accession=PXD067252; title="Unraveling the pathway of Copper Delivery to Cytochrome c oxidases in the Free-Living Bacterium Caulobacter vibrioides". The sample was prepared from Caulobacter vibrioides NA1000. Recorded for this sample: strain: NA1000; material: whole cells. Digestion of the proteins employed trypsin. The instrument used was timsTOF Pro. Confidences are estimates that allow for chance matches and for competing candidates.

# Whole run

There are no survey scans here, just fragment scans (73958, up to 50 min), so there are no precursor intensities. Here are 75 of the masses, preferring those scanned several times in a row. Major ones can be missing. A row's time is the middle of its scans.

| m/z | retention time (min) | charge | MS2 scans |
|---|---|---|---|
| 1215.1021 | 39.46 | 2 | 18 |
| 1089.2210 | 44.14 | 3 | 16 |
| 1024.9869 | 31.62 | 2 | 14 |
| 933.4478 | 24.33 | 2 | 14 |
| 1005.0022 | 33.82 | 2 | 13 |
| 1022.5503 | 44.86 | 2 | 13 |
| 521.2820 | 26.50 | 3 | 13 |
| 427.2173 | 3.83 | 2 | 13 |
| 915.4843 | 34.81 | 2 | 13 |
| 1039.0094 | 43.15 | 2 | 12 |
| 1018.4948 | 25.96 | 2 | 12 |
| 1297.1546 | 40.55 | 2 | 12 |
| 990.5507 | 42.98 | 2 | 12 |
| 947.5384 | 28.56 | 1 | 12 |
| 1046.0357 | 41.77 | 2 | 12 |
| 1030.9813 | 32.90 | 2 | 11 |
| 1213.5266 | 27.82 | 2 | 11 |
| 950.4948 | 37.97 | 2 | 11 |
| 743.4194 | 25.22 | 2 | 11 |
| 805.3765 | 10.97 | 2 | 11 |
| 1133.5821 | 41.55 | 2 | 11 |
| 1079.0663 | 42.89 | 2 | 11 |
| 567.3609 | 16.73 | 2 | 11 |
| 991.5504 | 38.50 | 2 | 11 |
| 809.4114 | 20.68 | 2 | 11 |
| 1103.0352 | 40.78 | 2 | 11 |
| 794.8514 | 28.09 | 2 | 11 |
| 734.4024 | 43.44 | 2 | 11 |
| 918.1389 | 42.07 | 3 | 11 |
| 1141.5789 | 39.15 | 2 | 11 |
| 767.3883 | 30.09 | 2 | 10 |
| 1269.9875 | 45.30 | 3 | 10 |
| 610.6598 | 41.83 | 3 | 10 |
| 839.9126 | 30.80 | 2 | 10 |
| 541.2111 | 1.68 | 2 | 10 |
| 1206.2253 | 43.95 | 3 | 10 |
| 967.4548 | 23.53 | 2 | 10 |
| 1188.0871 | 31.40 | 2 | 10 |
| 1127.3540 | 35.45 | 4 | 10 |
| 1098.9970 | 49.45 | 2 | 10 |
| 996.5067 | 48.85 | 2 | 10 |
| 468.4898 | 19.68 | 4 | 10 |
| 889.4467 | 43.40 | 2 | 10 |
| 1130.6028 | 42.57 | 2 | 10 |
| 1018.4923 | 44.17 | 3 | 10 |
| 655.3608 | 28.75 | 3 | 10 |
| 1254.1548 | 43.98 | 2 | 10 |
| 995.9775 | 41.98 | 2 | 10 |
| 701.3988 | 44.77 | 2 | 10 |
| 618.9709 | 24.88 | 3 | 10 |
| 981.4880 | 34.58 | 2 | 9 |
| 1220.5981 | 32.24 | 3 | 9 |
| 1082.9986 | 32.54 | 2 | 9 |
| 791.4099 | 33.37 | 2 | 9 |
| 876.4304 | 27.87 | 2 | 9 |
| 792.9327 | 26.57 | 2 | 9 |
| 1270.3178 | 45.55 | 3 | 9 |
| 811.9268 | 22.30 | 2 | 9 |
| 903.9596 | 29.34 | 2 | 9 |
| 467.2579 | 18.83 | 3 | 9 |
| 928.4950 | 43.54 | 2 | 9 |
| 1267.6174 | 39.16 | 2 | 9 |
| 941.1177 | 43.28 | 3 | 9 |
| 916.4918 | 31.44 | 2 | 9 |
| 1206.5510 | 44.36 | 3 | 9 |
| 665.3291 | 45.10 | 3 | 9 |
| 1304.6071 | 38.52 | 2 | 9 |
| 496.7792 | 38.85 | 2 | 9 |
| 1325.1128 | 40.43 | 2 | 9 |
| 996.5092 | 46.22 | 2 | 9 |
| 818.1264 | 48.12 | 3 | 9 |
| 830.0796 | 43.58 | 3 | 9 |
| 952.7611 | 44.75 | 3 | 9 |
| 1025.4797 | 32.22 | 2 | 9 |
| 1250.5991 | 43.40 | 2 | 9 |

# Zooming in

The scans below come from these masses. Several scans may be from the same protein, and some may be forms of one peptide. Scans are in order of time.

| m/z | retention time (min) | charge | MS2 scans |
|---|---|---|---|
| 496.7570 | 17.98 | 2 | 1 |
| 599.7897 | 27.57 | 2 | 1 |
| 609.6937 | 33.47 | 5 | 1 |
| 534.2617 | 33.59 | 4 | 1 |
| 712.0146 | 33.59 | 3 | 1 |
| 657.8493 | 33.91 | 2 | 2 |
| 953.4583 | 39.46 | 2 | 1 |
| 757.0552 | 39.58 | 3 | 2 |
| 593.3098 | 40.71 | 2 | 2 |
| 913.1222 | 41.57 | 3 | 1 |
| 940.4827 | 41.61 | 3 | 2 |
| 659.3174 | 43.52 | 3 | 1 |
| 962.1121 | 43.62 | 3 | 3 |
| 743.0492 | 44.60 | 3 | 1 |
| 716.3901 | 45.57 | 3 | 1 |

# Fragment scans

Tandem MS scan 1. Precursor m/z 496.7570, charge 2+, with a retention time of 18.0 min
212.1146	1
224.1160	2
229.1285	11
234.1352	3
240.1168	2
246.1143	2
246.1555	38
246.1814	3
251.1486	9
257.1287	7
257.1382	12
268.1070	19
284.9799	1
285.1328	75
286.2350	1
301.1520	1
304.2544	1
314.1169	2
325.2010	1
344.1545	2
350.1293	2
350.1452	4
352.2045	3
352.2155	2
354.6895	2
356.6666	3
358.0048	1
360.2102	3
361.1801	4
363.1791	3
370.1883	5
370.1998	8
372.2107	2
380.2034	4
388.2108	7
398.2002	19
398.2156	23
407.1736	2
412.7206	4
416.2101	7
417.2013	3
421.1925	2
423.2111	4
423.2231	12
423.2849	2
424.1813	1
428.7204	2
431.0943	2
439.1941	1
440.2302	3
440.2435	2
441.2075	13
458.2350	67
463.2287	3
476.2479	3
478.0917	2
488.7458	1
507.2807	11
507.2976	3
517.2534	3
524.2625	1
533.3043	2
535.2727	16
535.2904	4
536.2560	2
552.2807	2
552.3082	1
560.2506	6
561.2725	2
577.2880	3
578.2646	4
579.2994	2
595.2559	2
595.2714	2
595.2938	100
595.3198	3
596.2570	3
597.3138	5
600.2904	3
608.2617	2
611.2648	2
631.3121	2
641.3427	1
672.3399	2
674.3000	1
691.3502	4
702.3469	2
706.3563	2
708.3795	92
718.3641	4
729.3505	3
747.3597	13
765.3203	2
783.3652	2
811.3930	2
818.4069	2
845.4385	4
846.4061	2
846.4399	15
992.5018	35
Assignment: FHLHPDAR (firm)
Interpreted peaks: 229.13 y2-NH3, 246.16 y2, 251.15 internal HL, 257.14 a2, 285.13 b2, 344.15 y3-NH3, 350.15 internal HPD, 354.69 y6²⁺, 361.18 y3, 380.20 b3-H2O, 388.21 internal HLH, 398.22 b3, 423.22 y7²⁺, 440.23 y4-H2O, 441.21 y4-NH3, 458.24 y4, 463.23 internal LHPD, 507.28 a4, 535.27 b4, 577.29 y5-H2O, 578.26 y5-NH3, 595.29 y5, 691.35 y6-NH3, 708.38 y6, 729.35 b6-H2O, 747.36 b6, 818.41 b7, 845.44 y7, 992.50 prec

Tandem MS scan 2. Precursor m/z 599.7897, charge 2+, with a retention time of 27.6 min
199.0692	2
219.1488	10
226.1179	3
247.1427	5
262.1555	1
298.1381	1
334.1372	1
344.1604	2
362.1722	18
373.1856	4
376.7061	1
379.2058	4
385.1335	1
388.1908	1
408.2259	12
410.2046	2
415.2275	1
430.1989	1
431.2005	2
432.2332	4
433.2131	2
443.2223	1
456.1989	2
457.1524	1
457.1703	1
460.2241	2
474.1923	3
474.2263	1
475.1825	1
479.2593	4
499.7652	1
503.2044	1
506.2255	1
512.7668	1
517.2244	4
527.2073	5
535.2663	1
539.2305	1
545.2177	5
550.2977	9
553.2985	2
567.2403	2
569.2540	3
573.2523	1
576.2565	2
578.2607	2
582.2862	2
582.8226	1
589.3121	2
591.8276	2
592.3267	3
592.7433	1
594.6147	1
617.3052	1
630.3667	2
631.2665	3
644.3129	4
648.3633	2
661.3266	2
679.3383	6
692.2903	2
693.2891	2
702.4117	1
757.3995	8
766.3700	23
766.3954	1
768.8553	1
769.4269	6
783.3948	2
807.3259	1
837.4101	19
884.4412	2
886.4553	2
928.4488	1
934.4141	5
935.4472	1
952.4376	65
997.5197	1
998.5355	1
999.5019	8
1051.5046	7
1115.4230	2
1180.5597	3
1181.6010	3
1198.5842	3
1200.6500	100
Assignment: FVDASEAAFNK (firm)
Interpreted peaks: 219.15 a2, 247.14 b2, 344.16 b3-H2O, 362.17 b3, 408.23 y3, 410.20 y8-H2O²⁺, 433.21 b4, 479.26 y4, 550.30 y5, 631.27 b6-H2O, 661.33 y6-H2O, 679.34 y6, 766.37 y7, 837.41 y8, 934.41 y9-H2O, 952.44 y9, 1051.50 y10
Probably mixed in: VTGGGAPAEVWR/2 at m/z 600.31, with 443.22 b6, 589.31 y4, 757.40 y6, 999.50 y10

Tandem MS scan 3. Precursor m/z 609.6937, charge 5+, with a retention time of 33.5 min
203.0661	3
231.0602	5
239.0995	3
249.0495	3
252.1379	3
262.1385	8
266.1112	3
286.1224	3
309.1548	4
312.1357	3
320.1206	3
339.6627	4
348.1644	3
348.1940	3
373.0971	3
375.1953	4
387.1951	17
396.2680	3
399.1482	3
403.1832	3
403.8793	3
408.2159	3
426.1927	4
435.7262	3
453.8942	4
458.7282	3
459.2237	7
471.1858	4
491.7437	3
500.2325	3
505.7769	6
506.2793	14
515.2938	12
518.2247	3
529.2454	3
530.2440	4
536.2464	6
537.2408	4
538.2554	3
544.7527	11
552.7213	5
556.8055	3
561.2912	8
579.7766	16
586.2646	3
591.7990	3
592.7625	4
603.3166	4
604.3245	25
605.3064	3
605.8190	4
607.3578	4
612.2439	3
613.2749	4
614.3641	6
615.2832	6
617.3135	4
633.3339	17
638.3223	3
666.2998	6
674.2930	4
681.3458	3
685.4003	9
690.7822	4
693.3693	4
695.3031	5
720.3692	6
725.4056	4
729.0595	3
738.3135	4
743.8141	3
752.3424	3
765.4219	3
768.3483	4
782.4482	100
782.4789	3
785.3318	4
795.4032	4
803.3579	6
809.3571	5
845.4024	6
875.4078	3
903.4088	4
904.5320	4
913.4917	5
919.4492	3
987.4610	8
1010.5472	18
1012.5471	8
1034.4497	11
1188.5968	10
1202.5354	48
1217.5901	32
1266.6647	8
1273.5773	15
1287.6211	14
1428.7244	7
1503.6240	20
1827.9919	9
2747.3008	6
Assignment: DDAPAMTAGHHIGDNIYGPTPMPAVKPDR (firm)
Interpreted peaks: 203.07 a2, 231.06 b2, 387.20 y3, 399.15 b4, 403.18 internal AGHH, 505.78 y9²⁺, 515.29 y4, 529.25 internal PAMTAG, 552.72 b11²⁺, 614.36 y5, 633.33 y12²⁺, 685.40 y6, 695.30 b14²⁺, 743.81 b15-NH3²⁺, 765.42 y7-NH3, 782.45 y7, 913.49 y8, 1010.55 y9, 1428.72 y13, 1503.62 b15

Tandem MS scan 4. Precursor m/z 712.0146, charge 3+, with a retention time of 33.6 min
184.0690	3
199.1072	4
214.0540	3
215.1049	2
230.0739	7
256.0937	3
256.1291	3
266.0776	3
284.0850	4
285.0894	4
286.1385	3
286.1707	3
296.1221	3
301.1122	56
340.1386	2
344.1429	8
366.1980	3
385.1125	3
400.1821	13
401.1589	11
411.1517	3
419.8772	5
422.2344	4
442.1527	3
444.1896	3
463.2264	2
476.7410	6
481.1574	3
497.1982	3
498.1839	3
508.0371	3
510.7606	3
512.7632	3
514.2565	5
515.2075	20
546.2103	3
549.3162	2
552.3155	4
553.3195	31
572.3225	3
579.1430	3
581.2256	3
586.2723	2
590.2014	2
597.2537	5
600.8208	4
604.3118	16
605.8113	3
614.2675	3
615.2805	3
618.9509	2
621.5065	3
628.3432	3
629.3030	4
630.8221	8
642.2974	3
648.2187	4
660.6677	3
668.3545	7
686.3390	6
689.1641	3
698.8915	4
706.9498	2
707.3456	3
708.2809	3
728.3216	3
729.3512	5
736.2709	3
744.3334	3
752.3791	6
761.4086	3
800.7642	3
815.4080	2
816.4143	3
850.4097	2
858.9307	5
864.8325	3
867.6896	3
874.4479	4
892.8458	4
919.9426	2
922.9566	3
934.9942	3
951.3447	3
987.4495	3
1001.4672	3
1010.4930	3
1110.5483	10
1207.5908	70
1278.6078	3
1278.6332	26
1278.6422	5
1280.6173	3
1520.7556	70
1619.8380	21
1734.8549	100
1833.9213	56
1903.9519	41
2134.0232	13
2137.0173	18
Assignment: NDAVDVEIAPSAHFDHGLAR (firm)
Interpreted peaks: 230.07 b2, 256.13 internal APS, 284.09 b3-NH3, 286.14 internal DAV, 301.11 b3, 344.14 internal DVE, 400.18 b4, 476.74 y8²⁺, 497.20 b5-H2O, 498.18 b5-NH3, 515.21 b5, 553.32 y5, 597.25 b6-NH3, 604.31 y11²⁺, 614.27 b6, 630.82 y12-H2O²⁺, 668.35 y6, 752.38 y14-NH3²⁺, 815.41 y7, 858.93 y16-H2O²⁺, 1010.49 y19²⁺, 1110.55 y10, 1207.59 y11, 1278.63 y12, 1520.76 y14, 1619.84 y15, 1734.85 y16, 1833.92 y17, 2134.02 prec

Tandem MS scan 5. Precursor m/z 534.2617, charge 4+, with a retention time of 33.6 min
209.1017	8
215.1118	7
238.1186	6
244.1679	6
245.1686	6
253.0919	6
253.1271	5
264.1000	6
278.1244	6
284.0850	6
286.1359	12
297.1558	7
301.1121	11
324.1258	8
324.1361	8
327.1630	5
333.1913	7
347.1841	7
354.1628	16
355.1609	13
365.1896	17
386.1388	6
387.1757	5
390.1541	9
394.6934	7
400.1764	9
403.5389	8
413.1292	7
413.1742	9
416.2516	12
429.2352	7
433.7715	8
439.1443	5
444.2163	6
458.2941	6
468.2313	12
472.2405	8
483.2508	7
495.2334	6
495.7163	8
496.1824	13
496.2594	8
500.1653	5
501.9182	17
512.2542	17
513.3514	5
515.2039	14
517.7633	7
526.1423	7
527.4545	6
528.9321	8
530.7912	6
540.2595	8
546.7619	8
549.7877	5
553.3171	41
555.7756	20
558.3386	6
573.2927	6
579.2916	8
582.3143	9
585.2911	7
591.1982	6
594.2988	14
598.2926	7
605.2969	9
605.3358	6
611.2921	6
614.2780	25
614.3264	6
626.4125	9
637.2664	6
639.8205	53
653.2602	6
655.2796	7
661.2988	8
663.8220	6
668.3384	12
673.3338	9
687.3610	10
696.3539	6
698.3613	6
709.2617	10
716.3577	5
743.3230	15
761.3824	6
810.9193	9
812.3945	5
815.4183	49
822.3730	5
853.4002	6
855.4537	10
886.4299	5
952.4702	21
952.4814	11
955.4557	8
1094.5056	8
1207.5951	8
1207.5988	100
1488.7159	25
The same neutral mass as scan 4, in a different charge state and at about the same time. Shared peaks include that scan's b3, b4, b5, b6, y5, y6, y7 and y11.
Assignment: NDAVDVEIAPSAHFDHGLAR (firm)
Interpreted peaks: 284.09 b3-NH3, 286.14 internal DAV, 301.11 b3, 327.16 internal APSA, 400.18 b4, 416.25 y4, 468.23 y8-NH3²⁺, 512.25 y9²⁺, 515.20 b5, 546.76 y10-H2O²⁺, 553.32 y5, 555.78 y10²⁺, 614.28 b6, 639.82 y12²⁺, 655.28 internal PSAHFD, 668.34 y6, 687.36 y13-H2O²⁺, 696.35 y13²⁺, 743.32 b7, 815.42 y7, 952.47 y8, 1094.51 b11-NH3, 1207.60 y11

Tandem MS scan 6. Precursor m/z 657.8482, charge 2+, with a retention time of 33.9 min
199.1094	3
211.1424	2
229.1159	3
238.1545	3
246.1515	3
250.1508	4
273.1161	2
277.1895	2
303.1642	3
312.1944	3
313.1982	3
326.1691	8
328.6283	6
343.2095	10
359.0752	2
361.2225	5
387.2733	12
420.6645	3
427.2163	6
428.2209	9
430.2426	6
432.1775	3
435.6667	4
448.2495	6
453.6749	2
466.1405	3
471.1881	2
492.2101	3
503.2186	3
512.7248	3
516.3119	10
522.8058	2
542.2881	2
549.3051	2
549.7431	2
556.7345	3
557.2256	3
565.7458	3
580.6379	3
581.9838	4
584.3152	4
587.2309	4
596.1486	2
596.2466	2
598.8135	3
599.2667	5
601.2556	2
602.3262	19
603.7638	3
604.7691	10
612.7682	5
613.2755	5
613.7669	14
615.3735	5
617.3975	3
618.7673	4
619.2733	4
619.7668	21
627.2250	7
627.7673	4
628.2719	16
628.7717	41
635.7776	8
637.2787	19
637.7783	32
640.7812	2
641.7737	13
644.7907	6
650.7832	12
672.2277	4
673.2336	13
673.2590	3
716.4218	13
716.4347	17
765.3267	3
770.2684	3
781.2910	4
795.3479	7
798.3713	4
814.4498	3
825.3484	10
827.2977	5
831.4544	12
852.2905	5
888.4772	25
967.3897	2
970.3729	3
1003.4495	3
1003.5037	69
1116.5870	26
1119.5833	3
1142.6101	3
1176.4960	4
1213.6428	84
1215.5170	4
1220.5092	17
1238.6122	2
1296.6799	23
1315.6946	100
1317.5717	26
Assignment: TPIDGDTVEVLR (firm)
Interpreted peaks: 199.11 b2, 312.19 b3, 326.17 internal PID, 387.27 y3, 427.22 b4, 516.31 y4, 598.81 y11-NH3²⁺, 599.27 b6, 615.37 y5, 716.43 y6, 831.45 y7, 888.48 y8, 1003.50 y9, 1116.59 y10, 1213.64 y11

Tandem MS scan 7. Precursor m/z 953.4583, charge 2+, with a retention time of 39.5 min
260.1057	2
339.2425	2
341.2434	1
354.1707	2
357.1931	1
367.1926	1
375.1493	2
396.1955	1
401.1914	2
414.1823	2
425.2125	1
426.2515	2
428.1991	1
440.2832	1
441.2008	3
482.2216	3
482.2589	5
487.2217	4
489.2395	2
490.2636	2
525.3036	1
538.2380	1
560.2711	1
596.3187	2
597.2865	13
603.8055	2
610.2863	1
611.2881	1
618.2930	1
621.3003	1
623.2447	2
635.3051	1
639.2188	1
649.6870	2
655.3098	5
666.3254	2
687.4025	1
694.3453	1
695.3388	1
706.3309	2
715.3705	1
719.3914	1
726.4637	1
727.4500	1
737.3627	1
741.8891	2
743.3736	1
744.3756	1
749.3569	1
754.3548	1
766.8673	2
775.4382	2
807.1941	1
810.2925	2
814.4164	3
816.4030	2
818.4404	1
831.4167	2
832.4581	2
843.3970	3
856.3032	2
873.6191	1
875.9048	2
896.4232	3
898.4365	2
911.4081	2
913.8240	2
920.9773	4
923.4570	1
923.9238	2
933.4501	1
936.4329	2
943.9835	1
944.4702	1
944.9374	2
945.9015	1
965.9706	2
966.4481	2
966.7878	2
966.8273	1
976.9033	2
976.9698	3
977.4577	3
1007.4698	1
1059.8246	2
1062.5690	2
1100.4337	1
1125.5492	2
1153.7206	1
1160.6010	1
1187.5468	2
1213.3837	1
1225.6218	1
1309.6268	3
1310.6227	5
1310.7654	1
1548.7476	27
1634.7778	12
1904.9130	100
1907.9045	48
Assignment: VGDPLDPSTQFGAMVSER (good)
Interpreted peaks: 482.26 b5, 490.26 y4, 597.29 b6, 621.30 y5, 655.31 y12²⁺, 694.35 b7, 749.36 y7, 896.42 y8, 944.94 prec-NH3²⁺, 1007.47 y9-NH3, 1125.55 y10, 1309.63 y12, 1634.78 y15

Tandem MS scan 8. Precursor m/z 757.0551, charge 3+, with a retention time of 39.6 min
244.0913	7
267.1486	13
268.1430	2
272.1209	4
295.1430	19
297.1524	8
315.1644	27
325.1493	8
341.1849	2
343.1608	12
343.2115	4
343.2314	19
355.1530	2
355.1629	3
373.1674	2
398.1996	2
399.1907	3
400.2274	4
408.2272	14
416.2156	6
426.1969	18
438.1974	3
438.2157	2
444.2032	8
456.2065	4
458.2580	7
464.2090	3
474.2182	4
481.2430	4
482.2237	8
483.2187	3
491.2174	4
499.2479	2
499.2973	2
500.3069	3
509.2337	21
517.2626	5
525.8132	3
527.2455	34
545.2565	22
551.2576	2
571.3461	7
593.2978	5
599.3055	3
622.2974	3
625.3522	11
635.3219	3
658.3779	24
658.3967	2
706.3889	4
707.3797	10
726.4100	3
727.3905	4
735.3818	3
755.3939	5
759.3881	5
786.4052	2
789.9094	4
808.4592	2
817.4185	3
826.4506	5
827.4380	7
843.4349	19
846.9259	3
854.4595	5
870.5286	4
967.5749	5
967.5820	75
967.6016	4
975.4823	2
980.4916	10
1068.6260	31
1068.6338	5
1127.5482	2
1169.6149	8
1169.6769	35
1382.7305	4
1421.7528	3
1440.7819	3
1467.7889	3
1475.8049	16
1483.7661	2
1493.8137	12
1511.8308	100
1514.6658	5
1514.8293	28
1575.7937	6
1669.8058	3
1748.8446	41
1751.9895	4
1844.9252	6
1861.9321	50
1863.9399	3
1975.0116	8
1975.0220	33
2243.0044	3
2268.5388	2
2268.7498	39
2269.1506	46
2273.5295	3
Assignment: FFILGDGHLAAFHGGETVGPAR (firm)
Interpreted peaks: 267.15 a2, 295.14 b2, 343.21 y3, 400.23 y4, 408.23 b3, 499.30 y5, 635.32 y13²⁺, 786.41 y8, 843.43 y9, 980.49 y10, 1127.55 y11, 1382.73 y14, 1483.77 b14, 1669.81 b16, 1748.84 y18, 1844.93 y19-NH3, 1861.93 y19, 1975.01 y20, 2269.15 prec

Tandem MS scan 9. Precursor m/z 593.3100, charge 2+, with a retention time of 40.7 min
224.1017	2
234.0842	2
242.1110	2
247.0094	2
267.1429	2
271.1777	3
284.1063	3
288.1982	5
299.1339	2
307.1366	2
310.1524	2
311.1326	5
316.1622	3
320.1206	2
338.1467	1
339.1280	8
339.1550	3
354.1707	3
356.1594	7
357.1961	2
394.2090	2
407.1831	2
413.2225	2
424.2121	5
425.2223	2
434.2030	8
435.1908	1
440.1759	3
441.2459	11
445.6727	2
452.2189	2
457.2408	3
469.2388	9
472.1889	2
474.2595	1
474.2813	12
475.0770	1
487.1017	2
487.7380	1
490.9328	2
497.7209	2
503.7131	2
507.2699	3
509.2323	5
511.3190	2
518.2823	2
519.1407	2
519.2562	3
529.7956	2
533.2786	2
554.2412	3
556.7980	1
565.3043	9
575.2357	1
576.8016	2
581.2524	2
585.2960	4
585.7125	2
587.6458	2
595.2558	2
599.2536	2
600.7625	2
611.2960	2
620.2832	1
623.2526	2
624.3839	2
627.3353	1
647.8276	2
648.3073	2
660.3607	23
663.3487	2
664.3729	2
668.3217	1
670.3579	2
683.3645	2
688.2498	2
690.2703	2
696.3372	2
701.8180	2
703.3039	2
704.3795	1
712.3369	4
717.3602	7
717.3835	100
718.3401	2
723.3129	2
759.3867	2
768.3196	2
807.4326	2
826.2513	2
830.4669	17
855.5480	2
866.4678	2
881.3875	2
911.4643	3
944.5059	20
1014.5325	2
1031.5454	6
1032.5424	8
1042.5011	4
Assignment: GPSNIGWWLR (firm)
Interpreted peaks: 224.10 b3-H2O, 242.11 b3, 271.18 y2-NH3, 288.20 y2, 299.13 internal PSN, 338.15 b4-H2O, 339.13 b4-NH3, 356.16 b4, 441.25 a5, 452.22 b5-NH3, 469.24 b5, 474.28 y3, 507.27 y8-H2O²⁺, 509.23 b6-NH3, 660.36 y4, 712.34 b7, 717.38 y5, 830.47 y6, 881.39 b8-NH3, 944.51 y7, 1031.55 y8, 1032.54 y8+i

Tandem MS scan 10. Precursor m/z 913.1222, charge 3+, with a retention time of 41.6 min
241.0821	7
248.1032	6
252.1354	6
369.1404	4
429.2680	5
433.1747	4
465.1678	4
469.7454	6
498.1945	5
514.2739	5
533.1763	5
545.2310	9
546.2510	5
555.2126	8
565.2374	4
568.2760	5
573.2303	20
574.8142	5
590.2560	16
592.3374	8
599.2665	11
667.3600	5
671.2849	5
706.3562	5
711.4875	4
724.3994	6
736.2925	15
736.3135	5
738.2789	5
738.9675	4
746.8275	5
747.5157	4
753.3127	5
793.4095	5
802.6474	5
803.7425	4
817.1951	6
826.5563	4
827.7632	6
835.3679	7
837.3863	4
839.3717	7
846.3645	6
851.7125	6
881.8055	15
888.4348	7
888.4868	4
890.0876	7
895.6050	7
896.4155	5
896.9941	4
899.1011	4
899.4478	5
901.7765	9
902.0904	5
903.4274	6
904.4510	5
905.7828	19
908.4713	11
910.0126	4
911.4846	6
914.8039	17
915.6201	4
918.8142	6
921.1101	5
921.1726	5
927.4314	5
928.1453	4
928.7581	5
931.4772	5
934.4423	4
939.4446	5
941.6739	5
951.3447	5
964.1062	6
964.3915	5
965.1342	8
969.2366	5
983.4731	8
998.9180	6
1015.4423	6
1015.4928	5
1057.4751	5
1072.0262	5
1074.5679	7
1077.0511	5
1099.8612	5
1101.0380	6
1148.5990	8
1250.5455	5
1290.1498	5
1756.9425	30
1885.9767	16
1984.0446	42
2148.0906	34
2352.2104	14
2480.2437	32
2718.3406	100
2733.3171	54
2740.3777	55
Assignment: QEAGGFYVEPTIFDQVRPDQTLAR (good)
Interpreted peaks: 241.08 b2-NH3, 369.14 b4-NH3, 573.23 b6-NH3, 590.26 b6, 592.34 y10²⁺, 736.29 b7-NH3, 753.31 b7, 803.74 y21³⁺, 835.37 b8-NH3, 964.39 b9-NH3, 1074.57 y18²⁺, 1756.94 y15, 1885.98 y16, 2148.09 y18, 2352.21 y20, 2480.24 y22

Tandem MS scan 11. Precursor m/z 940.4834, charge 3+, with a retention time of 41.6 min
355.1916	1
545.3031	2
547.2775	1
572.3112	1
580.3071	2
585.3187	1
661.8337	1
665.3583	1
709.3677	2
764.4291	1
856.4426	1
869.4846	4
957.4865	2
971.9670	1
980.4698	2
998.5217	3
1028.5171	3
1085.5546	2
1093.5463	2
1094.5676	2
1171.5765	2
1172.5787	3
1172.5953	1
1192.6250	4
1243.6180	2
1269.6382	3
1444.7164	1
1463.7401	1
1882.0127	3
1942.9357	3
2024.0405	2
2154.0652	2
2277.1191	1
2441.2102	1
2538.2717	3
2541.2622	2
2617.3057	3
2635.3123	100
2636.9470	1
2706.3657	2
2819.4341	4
Assignment: LAPPSQAVIDGDLVEAASGATFHNVSPR (firm)
Interpreted peaks: 355.19 y6²⁺, 572.31 y5, 580.31 internal PPSQAV, 665.36 b7, 709.37 y6, 764.43 b8, 856.44 y7, 957.49 y8, 971.97 y19²⁺, 1028.52 y9, 1085.55 y10, 1172.58 y11, 1243.62 y12, 1269.64 y25²⁺, 1942.94 y19, 2441.21 y24, 2538.27 y25, 2617.31 y26-H2O, 2635.31 y26, 2706.37 y27, 2819.43 prec

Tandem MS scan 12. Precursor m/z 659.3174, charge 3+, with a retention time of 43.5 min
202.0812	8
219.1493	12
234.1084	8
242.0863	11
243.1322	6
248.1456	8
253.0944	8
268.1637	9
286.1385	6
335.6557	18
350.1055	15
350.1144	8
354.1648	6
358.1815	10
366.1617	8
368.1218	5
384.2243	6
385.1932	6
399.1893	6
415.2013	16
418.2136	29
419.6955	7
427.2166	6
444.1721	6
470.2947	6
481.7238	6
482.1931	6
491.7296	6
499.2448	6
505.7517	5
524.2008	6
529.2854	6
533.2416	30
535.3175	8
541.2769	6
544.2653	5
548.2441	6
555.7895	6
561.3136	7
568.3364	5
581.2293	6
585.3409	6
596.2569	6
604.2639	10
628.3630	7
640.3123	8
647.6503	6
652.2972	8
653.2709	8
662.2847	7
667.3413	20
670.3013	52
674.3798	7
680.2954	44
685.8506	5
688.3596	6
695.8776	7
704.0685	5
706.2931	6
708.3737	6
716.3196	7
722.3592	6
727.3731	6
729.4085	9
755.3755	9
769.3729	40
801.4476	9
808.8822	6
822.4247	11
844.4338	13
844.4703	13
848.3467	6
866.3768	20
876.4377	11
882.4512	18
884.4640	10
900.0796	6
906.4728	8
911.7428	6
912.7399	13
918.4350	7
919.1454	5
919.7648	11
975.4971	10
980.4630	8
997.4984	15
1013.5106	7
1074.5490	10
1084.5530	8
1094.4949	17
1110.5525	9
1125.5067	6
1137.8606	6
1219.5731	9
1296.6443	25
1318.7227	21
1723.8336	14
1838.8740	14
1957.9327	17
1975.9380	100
Assignment: HDDVGGVWLDIVHDGWR (firm)
Interpreted peaks: 253.09 b2, 335.66 y5²⁺, 350.11 b3-H2O, 368.12 b3, 385.19 y6²⁺, 418.21 y3, 499.24 y8²⁺, 524.20 b5, 533.24 y4, 555.79 y9²⁺, 581.23 b6, 640.31 y10-NH3²⁺, 652.30 y5-H2O, 653.27 y5-NH3, 662.28 b7-H2O, 670.30 y5, 680.30 b7, 722.36 b13²⁺, 755.38 y13²⁺, 769.37 y6, 866.38 b8, 882.45 y7, 980.46 y8-NH3, 997.50 y8, 1094.49 b10, 1110.55 y9, 1296.64 y10, 1723.83 y15, 1838.87 y16, 1975.94 prec

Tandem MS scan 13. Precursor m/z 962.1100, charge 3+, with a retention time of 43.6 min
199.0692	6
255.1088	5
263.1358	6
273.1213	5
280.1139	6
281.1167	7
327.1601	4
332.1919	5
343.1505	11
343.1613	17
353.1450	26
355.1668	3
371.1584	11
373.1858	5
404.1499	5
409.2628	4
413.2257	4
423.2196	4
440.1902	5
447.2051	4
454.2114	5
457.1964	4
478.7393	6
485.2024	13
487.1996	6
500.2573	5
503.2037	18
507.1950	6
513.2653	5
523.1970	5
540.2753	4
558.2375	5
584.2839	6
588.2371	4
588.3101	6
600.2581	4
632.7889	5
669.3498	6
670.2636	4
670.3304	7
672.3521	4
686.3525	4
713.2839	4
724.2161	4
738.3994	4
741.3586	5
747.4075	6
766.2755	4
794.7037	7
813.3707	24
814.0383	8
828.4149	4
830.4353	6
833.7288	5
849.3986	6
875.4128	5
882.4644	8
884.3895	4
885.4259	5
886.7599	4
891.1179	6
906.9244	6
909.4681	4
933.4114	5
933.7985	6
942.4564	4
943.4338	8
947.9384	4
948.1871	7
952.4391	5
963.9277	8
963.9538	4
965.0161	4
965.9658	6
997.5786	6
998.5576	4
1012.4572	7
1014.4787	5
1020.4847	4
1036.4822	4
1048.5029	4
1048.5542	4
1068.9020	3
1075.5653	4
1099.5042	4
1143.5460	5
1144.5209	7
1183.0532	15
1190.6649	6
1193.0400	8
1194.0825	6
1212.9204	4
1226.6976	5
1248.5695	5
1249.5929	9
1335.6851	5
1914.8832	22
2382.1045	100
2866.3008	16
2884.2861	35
Assignment: ETGTNPEQLFAAGYAAC(cam)FQSAMGHVAR (good)
Interpreted peaks: 327.16 y6-NH3²⁺, 371.16 b4-H2O, 478.74 y9²⁺, 485.20 b5-H2O, 503.20 b5, 523.20 internal C(cam)FQS, 600.26 b6, 686.35 internal PEQLFA, 813.37 y15²⁺, 828.41 y8, 875.41 y17-H2O²⁺, 884.39 y17²⁺, 952.44 b9-H2O, 1014.48 y19²⁺, 1099.50 b10-H2O, 1183.05 y22-NH3²⁺, 1248.57 y23²⁺, 1914.88 y18, 2382.10 y22, 2884.29 prec

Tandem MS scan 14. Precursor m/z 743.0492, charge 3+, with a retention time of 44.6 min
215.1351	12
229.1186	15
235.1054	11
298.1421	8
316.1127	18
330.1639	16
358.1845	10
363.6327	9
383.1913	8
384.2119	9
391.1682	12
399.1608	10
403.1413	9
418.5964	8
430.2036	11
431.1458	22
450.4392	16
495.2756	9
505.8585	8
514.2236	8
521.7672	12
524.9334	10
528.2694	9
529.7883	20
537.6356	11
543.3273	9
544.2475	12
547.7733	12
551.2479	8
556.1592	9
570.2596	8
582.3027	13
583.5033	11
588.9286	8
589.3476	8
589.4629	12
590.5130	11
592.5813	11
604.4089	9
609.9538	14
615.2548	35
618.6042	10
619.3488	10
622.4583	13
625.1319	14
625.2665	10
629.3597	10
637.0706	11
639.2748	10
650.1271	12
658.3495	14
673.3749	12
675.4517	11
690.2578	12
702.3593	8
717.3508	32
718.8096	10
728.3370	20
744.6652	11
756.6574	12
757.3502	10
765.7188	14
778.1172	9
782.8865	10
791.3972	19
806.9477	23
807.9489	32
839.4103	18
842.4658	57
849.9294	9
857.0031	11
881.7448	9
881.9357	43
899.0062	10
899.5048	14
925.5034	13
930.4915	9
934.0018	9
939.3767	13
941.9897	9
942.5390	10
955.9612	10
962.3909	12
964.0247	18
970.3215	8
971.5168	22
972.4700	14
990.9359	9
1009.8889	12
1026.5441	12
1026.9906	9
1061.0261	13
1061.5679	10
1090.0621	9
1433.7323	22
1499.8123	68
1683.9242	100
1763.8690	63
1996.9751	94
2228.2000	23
Assignment: DADELALLESLDVGKPISDAR (good)
Interpreted peaks: 316.11 internal ADE, 330.16 internal LES, 430.20 y4-H2O, 431.15 b4, 615.25 b6, 658.35 y6, 728.34 b7, 806.95 y15²⁺, 842.47 y16²⁺, 899.01 y17²⁺, 899.50 y17²⁺+i, 925.50 y9-NH3, 934.00 b18²⁺, 942.54 y9, 1499.81 y14, 1683.92 y16

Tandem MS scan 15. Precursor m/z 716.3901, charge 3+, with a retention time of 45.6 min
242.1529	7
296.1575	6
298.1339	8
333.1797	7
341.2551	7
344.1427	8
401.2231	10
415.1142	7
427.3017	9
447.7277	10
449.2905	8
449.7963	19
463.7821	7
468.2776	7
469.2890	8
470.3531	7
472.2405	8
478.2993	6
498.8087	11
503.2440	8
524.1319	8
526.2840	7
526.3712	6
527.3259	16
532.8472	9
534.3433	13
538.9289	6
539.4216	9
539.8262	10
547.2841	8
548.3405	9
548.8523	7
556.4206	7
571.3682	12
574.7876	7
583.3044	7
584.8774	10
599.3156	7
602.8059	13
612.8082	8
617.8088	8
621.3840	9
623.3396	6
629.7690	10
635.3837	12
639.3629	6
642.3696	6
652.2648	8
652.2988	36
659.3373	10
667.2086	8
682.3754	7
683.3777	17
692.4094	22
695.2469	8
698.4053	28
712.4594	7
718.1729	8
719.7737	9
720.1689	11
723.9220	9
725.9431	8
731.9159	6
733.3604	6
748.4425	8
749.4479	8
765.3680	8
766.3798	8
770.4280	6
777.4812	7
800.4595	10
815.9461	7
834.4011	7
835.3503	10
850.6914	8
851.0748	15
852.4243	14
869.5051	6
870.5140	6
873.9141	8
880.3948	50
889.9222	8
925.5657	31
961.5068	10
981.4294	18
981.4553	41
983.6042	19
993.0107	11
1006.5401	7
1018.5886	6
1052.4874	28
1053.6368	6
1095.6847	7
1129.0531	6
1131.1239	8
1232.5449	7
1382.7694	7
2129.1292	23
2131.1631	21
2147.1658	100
Assignment: KVLKDDLLGLATDLGFDDAK (good)
Interpreted peaks: 298.13 y5²⁺, 333.18 y3, 341.26 b3, 344.14 internal DDL, 472.24 internal LKDD, 539.83 b10-NH3²⁺, 548.34 b10²⁺, 574.79 y11-NH3²⁺, 602.81 y12-H2O²⁺, 652.30 y6, 659.34 y13-H2O²⁺, 682.38 b6-NH3, 683.38 b13-NH3²⁺, 748.44 b14²⁺, 765.37 y7, 880.39 y8, 925.57 b8, 981.46 y9, 1052.49 y10, 1095.68 b10, 1382.77 b13, 2147.17 prec

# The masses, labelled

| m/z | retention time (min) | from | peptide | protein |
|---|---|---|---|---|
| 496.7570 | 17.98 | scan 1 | FHLHPDAR | fzlC |
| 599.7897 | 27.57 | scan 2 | FVDASEAAFNK | Beta-lactamase, type II (A0A0H3C8I8) |
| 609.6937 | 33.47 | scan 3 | DDAPAMTAGHHIGDNIYGPTPMPAVKPDR | Beta-lactamase, type II (A0A0H3C8I8) |
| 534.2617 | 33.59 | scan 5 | NDAVDVEIAPSAHFDHGLAR | fzlC |
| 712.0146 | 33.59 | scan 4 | NDAVDVEIAPSAHFDHGLAR | fzlC |
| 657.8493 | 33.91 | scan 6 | TPIDGDTVEVLR | DUF1697 domain-containing protein (A0A0H3C982) |
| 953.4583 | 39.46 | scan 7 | VGDPLDPSTQFGAMVSER | NADP+-dependent gamma-glutamyl-gamma-aminobutyraldehyde dehydrogenase (A0A0H3CB65) |
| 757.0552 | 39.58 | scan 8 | FFILGDGHLAAFHGGETVGPAR | fzlC |
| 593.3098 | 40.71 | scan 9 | GPSNIGWWLR | fzlC |
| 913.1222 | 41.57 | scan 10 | QEAGGFYVEPTIFDQVRPDQTLAR | NADP+-dependent gamma-glutamyl-gamma-aminobutyraldehyde dehydrogenase (A0A0H3CB65) |
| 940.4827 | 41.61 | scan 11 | LAPPSQAVIDGDLVEAASGATFHNVSPR | NADP+-dependent gamma-glutamyl-gamma-aminobutyraldehyde dehydrogenase (A0A0H3CB65) |
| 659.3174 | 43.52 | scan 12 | HDDVGGVWLDIVHDGWR | fzlC |
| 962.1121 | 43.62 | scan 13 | ETGTNPEQLFAAGYAAC(cam)FQSAMGHVAR | Organic hydroperoxide resistance protein (A0A0H3C6V9) |
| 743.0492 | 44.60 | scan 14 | DADELALLESLDVGKPISDAR | NADP+-dependent gamma-glutamyl-gamma-aminobutyraldehyde dehydrogenase (A0A0H3CB65) |
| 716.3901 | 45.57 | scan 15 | KVLKDDLLGLATDLGFDDAK | DUF1697 domain-containing protein (A0A0H3C982) |

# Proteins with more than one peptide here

- Scans 1, 4, 5, 8, 9 and 12: 5 peptides of FtsZ-localized protein C (fzlC, A0A0H3C3S1). These scans cover residues 288-309, 434-450, 498-505 and 519-548 of its 576 residues.
- Scans 2 and 3: 2 peptides of Beta-lactamase, type II (CCNA_02223, A0A0H3C8I8). These scans cover residues 121-149 and 267-277 of its 289 residues.
- Scans 6 and 15: 2 peptides of DUF1697 domain-containing protein (CCNA_02193, A0A0H3C982). These scans cover residues 17-36 and 107-118 of its 177 residues.
- Scans 7, 10, 11 and 14: 4 peptides of NADP+-dependent gamma-glutamyl-gamma-aminobutyraldehyde dehydrogenase (CCNA_03243, A0A0H3CB65). These scans cover residues 17-44, 98-118, 332-349 and 377-400 of its 499 residues.